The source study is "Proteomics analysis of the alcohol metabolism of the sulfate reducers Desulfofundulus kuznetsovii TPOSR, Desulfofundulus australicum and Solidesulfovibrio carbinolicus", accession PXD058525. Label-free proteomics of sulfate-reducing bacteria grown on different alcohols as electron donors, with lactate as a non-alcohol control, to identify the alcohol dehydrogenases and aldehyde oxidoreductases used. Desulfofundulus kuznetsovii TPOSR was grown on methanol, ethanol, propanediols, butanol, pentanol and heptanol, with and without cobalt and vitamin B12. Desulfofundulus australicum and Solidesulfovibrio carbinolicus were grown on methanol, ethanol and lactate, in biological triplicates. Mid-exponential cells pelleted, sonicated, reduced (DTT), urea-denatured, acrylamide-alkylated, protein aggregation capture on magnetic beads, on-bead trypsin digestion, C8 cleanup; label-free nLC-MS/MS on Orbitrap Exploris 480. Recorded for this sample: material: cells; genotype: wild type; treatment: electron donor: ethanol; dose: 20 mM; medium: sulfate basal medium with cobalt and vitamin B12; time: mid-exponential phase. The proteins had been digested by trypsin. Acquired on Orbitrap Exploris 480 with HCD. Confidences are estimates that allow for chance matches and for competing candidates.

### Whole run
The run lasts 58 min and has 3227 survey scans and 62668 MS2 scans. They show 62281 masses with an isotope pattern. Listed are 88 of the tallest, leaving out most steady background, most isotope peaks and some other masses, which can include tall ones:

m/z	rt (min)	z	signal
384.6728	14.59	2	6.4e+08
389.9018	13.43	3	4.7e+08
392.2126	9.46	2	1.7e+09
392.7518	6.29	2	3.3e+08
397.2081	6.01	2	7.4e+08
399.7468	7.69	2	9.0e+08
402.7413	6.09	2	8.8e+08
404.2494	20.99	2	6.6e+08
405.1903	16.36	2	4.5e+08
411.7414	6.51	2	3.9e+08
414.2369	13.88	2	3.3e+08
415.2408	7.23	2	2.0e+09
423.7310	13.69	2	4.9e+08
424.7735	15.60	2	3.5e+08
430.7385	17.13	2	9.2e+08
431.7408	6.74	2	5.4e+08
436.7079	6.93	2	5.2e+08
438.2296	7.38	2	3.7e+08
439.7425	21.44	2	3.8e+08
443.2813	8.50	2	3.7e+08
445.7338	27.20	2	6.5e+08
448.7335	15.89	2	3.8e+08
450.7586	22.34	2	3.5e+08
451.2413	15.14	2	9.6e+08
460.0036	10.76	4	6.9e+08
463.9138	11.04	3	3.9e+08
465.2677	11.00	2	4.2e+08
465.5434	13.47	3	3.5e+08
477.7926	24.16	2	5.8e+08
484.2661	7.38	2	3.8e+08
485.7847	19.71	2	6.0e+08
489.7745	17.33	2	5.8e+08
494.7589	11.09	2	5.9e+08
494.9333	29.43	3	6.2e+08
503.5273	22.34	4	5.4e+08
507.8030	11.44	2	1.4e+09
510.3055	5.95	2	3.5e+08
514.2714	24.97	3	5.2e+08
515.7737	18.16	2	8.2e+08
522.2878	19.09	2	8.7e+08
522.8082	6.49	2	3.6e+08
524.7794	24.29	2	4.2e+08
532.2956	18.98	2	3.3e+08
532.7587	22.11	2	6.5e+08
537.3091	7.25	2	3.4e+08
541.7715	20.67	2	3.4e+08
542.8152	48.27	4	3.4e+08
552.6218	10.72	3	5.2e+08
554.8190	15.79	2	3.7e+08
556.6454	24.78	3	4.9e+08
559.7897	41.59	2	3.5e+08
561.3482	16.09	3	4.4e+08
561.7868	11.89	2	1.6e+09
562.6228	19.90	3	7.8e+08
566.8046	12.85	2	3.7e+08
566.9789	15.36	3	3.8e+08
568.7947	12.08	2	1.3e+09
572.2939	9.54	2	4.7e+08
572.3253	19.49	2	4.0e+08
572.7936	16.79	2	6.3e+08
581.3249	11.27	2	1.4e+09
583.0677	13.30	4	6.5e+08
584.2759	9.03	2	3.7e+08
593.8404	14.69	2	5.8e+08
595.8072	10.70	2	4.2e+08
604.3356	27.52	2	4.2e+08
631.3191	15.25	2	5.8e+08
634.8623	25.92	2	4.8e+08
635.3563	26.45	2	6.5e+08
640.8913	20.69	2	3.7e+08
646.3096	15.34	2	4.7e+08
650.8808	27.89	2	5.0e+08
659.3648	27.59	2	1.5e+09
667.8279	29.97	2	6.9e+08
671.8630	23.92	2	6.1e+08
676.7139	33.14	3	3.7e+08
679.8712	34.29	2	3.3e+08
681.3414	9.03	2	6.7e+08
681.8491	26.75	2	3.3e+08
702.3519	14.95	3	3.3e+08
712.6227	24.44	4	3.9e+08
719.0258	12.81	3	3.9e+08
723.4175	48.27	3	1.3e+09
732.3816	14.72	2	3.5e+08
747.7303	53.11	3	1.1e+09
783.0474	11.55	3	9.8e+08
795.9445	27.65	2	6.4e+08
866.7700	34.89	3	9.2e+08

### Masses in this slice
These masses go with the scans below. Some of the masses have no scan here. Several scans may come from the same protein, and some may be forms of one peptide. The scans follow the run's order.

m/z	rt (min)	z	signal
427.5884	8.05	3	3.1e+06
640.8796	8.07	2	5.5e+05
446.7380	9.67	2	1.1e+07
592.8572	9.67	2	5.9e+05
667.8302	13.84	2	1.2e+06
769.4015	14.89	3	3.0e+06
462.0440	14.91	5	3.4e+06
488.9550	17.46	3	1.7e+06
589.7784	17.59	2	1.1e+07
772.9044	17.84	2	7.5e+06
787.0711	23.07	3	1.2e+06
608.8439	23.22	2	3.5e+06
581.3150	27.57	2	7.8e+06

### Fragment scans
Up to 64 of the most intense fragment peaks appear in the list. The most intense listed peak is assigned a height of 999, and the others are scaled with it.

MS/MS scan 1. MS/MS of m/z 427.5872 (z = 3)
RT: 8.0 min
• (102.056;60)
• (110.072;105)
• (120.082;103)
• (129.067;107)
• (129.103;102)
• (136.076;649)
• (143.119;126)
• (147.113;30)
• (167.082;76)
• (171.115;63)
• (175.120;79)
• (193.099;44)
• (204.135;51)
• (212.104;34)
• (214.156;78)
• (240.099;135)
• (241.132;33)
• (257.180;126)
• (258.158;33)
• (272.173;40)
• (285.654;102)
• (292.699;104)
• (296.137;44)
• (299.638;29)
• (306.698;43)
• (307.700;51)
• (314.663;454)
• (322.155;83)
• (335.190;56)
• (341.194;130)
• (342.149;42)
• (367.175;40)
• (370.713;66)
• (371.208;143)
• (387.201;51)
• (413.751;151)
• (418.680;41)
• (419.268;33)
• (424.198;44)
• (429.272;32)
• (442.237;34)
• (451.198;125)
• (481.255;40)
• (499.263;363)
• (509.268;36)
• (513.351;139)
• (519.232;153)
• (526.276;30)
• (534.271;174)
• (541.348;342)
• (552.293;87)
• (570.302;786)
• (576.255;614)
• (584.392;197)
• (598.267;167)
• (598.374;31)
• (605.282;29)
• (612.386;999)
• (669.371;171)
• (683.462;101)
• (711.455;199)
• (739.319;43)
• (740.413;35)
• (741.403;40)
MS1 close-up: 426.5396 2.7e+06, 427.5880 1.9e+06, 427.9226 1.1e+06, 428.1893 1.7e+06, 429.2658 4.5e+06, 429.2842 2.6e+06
Peak labels:
ion	m/z
imm. H	110.072
int AG	129.067
y1-H2O	129.103
int GI-CO	143.119
y1	147.113
int GI	171.115
y2	204.135
y5-H2O++	241.132
int RT	258.158
y6++	285.654
int GTH	296.137
b6++	306.698
y7++	335.190
y3	341.194
int AGTH	367.175
y8++	370.713
y4	442.237
y5-H2O	481.255
y5	499.263
a5	513.351
b5	541.348
y6-H2O	552.293
y6	570.302
a6	584.392
b6	612.386
y7	669.371
a7	683.462
b7	711.455
y8	740.413
Best candidate: LRTGIAVAGTHGK
Confidence: high, 99%

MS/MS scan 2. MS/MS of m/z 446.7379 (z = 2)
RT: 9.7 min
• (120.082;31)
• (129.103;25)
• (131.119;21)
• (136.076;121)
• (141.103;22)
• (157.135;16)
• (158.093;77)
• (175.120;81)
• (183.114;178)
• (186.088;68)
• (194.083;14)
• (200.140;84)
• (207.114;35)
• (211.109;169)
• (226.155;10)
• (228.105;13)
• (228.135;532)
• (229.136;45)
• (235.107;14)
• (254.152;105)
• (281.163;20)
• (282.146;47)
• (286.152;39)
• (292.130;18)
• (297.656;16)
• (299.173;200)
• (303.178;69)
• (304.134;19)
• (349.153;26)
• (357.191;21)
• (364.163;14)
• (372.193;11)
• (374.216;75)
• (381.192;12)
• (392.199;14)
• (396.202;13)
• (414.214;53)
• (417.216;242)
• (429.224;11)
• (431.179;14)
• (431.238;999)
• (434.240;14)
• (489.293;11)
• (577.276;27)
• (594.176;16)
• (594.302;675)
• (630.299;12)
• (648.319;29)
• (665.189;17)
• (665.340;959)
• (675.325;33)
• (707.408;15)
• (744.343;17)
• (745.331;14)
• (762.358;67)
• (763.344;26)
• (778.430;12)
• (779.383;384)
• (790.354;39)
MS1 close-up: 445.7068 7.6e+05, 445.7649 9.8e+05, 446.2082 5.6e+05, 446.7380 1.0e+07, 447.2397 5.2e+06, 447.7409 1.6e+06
Peak labels:
ion	m/z
imm. Y	136.076
y1-NH3	158.093
y1	175.120
int NA	186.088
a2	200.140
int AY-CO	207.114
b2-NH3	211.109
b2	228.135
int AY	235.107
b3-H2O	281.163
b3-NH3	282.146
y3-NH3	286.152
int AYG	292.130
y6++	297.656
b3	299.173
y3	303.178
int NAY	349.153
y4-NH3	357.191
y4	374.216
y5-NH3	414.214
y5	431.238
y6-NH3	577.276
y6	594.302
y7-NH3	648.319
y7	665.340
y8-NH3	762.358
y8	779.383
Best candidate: LNAYGAGAR
Confidence: high, 99%

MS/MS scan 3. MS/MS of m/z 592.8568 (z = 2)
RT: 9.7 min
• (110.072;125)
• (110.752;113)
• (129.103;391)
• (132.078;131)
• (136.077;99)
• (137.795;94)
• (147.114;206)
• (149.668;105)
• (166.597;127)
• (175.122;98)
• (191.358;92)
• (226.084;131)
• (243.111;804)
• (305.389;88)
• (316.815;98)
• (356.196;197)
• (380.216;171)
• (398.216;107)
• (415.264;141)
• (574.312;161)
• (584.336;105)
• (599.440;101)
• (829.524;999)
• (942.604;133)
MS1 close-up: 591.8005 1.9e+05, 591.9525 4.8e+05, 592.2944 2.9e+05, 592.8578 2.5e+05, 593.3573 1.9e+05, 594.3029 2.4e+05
Peak labels:
ion	m/z
y1-H2O	129.103
y1	147.114
b2-NH3	226.084
b2	243.111
b3	356.196
y8++	415.264
y8	829.524
y9	942.604
Best candidate: NQIPAKVTSVK
Confidence: fairly high, 90%

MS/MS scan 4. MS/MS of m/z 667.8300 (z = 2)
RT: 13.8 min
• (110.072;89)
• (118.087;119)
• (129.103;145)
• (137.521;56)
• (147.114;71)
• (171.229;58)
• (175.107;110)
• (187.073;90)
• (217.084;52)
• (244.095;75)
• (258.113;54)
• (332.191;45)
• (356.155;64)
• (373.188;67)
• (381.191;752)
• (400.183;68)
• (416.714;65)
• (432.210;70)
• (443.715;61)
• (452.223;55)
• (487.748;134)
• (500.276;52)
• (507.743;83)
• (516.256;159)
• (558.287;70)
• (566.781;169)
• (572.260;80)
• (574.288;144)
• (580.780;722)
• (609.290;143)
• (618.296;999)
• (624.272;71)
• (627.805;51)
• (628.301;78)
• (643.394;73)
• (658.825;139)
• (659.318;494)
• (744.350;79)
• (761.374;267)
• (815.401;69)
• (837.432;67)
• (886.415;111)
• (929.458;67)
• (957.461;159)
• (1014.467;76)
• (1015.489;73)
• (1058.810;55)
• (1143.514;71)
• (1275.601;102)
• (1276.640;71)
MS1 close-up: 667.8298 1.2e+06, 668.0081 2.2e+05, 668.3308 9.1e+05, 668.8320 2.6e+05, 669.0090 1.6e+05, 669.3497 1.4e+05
Peak labels:
ion	m/z
y1	118.087
y2	175.107
int DA	187.073
int GEG	244.095
b6++	381.191
b7++	416.714
y5	432.210
b8-NH3++	443.715
b8++	452.223
b9++	487.748
b4-NH3	500.276
b10-NH3++	507.743
b10++	516.256
b11-NH3++	572.260
y7	574.288
b11++	580.780
b12++	609.290
prec-H2O++	658.825
prec-NH3++	659.318
b6-NH3	744.350
b6	761.374
b8-NH3	886.415
b9-NH3	957.461
b11-NH3	1143.514
Best candidate: RGRFEDAAAGEGV
Confidence: fairly high, 95%

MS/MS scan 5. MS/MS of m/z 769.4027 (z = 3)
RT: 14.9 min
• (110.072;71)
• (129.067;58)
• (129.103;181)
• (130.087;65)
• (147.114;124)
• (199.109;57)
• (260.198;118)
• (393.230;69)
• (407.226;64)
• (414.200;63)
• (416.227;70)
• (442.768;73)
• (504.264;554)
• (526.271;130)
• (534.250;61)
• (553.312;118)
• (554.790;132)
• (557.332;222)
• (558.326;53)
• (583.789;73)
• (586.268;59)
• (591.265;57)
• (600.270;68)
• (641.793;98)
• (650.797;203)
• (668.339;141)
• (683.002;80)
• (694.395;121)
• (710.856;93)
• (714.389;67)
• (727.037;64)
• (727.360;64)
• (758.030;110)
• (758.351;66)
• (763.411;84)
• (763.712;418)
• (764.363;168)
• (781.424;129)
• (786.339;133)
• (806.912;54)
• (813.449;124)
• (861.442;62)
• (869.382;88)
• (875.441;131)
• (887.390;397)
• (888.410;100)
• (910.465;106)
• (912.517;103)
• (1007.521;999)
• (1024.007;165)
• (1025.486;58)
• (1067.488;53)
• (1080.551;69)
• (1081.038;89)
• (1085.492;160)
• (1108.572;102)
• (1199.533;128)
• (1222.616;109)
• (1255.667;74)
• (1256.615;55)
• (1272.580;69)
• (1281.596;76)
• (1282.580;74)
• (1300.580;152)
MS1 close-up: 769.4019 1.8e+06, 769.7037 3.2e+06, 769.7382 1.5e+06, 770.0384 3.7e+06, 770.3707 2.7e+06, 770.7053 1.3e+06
Peak labels:
ion	m/z
imm. H	110.072
y1-H2O	129.103
y1-NH3	130.087
y1	147.114
y2	260.198
b8++	407.226
y7++	416.227
y9++	526.271
y5	557.332
y10++	583.789
y6	694.395
b7	714.389
prec-H2O+++	763.411
b15++	806.912
b8	813.449
b16++	875.441
b9	912.517
b19++	1024.007
b20++	1080.551
y20-NH3++	1081.038
b12	1255.667
y11	1281.596
Best candidate: KGEKDGVVVIDDYGHHPAEIK
Confidence: high, 99%
Probably co-isolated: GAEDGRAETPTNTPELDKYSR, charge 3, m/z 769.70; its peaks: b2 129.067, y4 553.312, y5 668.339, y6 781.424, b8 786.339, b9 887.390, y7 910.465, y8 1007.521, b11 1085.492, y9 1108.572, b12 1199.533, y10 1222.616, b13 1300.580

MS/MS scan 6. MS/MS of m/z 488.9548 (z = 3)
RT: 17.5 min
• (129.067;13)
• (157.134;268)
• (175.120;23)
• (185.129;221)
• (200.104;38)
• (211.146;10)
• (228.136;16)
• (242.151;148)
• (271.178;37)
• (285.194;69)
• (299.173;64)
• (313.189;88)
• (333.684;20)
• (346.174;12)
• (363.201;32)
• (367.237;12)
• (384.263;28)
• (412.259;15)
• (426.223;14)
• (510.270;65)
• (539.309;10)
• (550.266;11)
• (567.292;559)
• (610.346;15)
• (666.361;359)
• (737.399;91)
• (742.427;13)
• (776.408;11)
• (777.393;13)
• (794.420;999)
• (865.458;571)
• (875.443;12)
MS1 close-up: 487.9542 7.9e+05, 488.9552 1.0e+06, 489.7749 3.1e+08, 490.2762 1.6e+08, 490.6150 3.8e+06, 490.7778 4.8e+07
Peak labels:
ion	m/z
y1	175.120
b8-NH3++	363.201
y4	426.223
y5	539.309
y6	610.346
b8	742.427
Best candidate: RLGSLGASIAIGHGR
Confidence: fairly high, 90%
Probably co-isolated: IAGAVGFSTR, charge 2, m/z 489.77; its peaks: b2 185.129, b3 242.151, b4 313.189, b5 412.259, y4 510.270, y5 567.292, y6 666.361, y7 737.399, y8 794.420, y9 865.458

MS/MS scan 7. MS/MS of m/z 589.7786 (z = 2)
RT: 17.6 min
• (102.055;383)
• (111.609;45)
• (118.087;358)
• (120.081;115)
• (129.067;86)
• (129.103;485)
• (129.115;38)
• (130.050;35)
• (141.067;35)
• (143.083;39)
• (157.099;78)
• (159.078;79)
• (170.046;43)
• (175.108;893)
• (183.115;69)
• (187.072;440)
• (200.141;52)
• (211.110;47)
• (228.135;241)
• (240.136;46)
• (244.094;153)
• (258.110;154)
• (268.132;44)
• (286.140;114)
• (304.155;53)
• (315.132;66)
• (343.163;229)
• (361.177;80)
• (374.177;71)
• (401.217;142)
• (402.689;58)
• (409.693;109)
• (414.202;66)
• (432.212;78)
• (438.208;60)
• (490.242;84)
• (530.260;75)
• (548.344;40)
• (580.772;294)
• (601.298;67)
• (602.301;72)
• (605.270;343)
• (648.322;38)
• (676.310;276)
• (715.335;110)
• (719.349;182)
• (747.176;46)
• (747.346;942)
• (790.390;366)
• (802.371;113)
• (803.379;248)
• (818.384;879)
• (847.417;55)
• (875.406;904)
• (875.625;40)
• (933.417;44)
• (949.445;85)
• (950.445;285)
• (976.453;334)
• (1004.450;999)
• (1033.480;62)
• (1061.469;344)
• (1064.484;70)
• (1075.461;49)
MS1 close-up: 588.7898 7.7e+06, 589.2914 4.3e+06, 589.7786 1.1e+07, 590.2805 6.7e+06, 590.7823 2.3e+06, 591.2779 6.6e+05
Relative to scan 4, this peptide measures about 156.10 Da lighter. Recurring here: scan 4's y1, y2 and y5. Moved by the same mass, divided by the ion's charge: that scan's b6 to 605.270 (b5 here), b8++ to 374.177 (b7++ here), b9++ to 409.693 (b8++ here), b10++ to 438.208 (b9++ here).
Peak labels:
ion	m/z
imm. E	102.055
y1	118.087
imm. F	120.081
int AG	129.067
imm. R	129.115
int AA	143.083
y2-H2O	157.099
int DA-CO	159.078
y2	175.108
int DA	187.072
int GEG	244.094
int DAA	258.110
y3-H2O	286.140
y3	304.155
int AGEG	315.132
y4-H2O	343.163
y4	361.177
b7++	374.177
b8++	409.693
y5-H2O	414.202
y5	432.212
b9++	438.208
b4	490.242
prec-H2O++	580.772
b5	605.270
b6	676.310
a7	719.349
b7	747.346
a8	790.390
b8	818.384
a9	847.417
b9	875.406
a10	976.453
b10	1004.450
a11	1033.480
b11	1061.469
Best candidate: GRFEDAAAGEGV
Confidence: high, 99%
Probably co-isolated: LNFSNAEPER, charge 2, m/z 588.79; its peaks: b2 228.135, y3 401.217, y4 530.260, y5 601.298, y7 802.371, y8 949.445

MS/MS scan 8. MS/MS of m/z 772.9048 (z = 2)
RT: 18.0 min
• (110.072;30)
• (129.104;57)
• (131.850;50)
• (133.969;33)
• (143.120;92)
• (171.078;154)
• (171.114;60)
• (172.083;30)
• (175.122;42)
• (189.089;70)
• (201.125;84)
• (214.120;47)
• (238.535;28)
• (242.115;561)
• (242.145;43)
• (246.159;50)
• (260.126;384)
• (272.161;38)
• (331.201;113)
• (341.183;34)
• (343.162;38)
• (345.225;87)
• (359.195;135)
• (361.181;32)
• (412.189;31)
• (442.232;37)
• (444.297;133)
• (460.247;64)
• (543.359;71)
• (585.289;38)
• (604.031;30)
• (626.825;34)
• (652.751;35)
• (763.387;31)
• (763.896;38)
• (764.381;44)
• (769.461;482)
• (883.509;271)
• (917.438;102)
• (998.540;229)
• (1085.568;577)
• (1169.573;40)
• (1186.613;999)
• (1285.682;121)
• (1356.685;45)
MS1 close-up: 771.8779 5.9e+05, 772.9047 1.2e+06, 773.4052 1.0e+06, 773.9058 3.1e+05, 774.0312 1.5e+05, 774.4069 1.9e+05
Peak labels:
ion	m/z
int AV-CO	143.120
b2-H2O	171.078
int AV	171.114
y1	175.122
b2	189.089
int VT	201.125
b3-H2O	242.115
y2	246.159
b3	260.126
int TAV	272.161
a4	331.201
b4-H2O	341.183
y3	345.225
b4	359.195
b5-H2O	442.232
y4	444.297
b5	460.247
y5	543.359
y11-NH3++	585.289
prec-H2O++	763.896
prec-NH3++	764.381
y7	769.461
y8	883.509
y9	998.540
y10	1085.568
y11-NH3	1169.573
y11	1186.613
y12	1285.682
Best candidate: STAVTSDNPEVVVAR
Confidence: high, 99%

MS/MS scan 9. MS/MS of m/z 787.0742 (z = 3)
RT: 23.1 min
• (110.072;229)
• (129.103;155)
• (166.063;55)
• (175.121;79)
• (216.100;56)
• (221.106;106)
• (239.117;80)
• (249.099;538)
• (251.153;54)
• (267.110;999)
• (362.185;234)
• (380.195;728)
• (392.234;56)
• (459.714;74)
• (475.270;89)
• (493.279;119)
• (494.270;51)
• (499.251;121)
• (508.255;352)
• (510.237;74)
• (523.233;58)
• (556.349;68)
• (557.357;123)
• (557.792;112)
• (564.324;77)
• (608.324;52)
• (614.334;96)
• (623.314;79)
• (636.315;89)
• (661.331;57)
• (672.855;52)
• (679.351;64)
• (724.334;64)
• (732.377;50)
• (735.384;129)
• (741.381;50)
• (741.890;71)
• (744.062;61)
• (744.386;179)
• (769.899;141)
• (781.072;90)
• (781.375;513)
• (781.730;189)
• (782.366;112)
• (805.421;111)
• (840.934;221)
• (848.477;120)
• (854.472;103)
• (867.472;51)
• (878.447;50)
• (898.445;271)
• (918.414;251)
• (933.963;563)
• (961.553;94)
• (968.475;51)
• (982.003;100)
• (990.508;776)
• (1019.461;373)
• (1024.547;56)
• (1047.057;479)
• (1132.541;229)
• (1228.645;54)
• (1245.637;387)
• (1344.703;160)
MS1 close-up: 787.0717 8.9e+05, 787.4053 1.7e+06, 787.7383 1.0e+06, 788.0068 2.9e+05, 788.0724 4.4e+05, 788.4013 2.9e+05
Peak labels:
ion	m/z
imm. H	110.072
y1	175.121
a2	239.117
b2-H2O	249.099
int HI	251.153
b2	267.110
b3-H2O	362.185
b3	380.195
y8++	459.714
b4-H2O	475.270
b4	493.279
b10-H2O++	499.251
y4	508.255
y9++	510.237
b11++	557.792
b5	564.324
b12++	614.334
y11++	623.314
b6-H2O	661.331
y12++	672.855
b6	679.351
y6	724.334
b7-H2O	732.377
y13++	741.381
y14++	769.899
prec-H2O+++	781.072
y15++	805.421
y16++	840.934
b9	878.447
y17++	898.445
y8	918.414
y18++	933.963
y19-NH3++	982.003
y19++	990.508
y9	1019.461
y20++	1047.057
y10	1132.541
y11	1245.637
y12	1344.703
Best candidate: EHILADAAGHVLITHGTDTMTR
Confidence: high, 99%

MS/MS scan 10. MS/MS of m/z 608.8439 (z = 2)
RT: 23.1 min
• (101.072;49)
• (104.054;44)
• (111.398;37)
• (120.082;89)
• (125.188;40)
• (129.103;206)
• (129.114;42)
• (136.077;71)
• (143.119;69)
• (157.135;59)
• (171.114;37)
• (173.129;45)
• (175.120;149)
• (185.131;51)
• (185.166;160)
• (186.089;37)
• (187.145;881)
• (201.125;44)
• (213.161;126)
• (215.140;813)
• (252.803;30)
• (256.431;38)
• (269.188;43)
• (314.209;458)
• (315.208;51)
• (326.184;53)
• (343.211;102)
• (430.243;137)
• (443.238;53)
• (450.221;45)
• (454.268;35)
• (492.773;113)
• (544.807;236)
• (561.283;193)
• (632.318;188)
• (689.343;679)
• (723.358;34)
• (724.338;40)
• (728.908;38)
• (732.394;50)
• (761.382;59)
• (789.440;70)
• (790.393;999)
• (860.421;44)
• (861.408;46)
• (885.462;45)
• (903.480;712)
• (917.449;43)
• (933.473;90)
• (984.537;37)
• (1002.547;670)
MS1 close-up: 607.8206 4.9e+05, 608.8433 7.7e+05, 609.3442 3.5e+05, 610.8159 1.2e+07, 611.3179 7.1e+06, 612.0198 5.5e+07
Peak labels:
ion	m/z
imm. M	104.054
imm. R	129.114
y1	175.120
int IV-CO	185.166
a2	187.145
int IV	213.161
b2	215.140
b3	314.209
y3-NH3	326.184
y3	343.211
y4	430.243
y9-H2O++	443.238
y10-H2O++	492.773
y5	561.283
y6	632.318
y7	689.343
y8	790.393
y9-H2O	885.462
y9	903.480
y10-H2O	984.537
y10	1002.547
Best candidate: TIVLTGAMSPAR
Confidence: high, 99%

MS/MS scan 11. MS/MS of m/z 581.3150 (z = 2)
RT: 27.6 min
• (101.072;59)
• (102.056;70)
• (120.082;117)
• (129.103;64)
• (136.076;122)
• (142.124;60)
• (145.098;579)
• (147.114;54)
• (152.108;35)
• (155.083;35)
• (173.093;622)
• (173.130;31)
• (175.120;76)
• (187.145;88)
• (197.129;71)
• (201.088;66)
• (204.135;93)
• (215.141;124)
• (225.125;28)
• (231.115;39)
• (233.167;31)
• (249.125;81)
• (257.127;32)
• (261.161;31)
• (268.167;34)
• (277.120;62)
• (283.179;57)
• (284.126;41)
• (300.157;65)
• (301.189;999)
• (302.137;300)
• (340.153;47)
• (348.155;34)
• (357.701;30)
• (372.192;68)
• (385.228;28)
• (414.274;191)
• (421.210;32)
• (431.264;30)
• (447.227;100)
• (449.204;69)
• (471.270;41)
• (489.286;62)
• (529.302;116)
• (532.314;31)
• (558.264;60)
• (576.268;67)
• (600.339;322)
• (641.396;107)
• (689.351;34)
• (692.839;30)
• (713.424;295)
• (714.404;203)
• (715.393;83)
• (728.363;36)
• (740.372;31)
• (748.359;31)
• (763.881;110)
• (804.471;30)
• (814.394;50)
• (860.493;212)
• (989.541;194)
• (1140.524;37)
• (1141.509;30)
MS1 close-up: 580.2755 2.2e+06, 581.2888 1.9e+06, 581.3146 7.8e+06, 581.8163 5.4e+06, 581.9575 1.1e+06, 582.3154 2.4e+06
Peak labels:
ion	m/z
imm. E	102.056
imm. F	120.082
y1-H2O	129.103
a2	145.098
y1	147.114
b2-H2O	155.083
b2	173.093
int AE	201.088
y2	204.135
int FL-CO	233.167
int EF-CO	249.125
int FL	261.161
int IPG	268.167
int EF	277.120
y3-H2O	283.179
b3-H2O	284.126
int LAD	300.157
y3	301.189
b3	302.137
int AEF	348.155
y4	414.274
a4	421.210
int FLAD	447.227
b4	449.204
y5	529.302
y6	600.339
y7	713.424
b7	748.359
y8	860.493
y9	989.541
Best candidate: TAEFLADIPGK
Confidence: high, 99%

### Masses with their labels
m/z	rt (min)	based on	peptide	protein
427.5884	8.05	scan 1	LRTGIAVAGTHGK	murC
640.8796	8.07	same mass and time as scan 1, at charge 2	LRTGIAVAGTHGK	murC
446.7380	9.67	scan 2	LNAYGAGAR	murC
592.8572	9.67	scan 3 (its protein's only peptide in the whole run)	NQIPAKVTSVK	Molybdenum-binding protein (A0A4P6HKM8) (rests on one peptide)
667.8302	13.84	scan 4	RGRFEDAAAGEGV	Asparaginase (A0A4P6HQ78)
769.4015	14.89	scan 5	KGEKDGVVVIDDYGHHPAEIK	murC
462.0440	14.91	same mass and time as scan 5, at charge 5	KGEKDGVVVIDDYGHHPAEIK	murC
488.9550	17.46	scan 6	RLGSLGASIAIGHGR	murC
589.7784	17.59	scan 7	GRFEDAAAGEGV	Asparaginase (A0A4P6HQ78)
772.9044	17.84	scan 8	STAVTSDNPEVVVAR	murC
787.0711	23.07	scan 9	EHILADAAGHVLITHGTDTMTR	Asparaginase (A0A4P6HQ78)
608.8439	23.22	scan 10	TIVLTGAMSPAR	Asparaginase (A0A4P6HQ78)
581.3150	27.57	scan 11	TAEFLADIPGK	Asparaginase (A0A4P6HQ78)

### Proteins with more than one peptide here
- Scans 1, 2, 5, 6 and 8: 5 peptides of UDP-N-acetylmuramate--L-alanine ligase (murC, A0A4P6HQM8, Solidesulfovibrio carbinolicus). These scans cover residues 45-59, 71-85, 104-116, 142-150 and 315-335 of its 457 residues.
- Scans 4, 7, 9, 10 and 11: 5 peptides of Asparaginase (C3Y92_17475, A0A4P6HQ78, Solidesulfovibrio carbinolicus). These scans cover residues 66-110 and 154-166 of its 166 residues.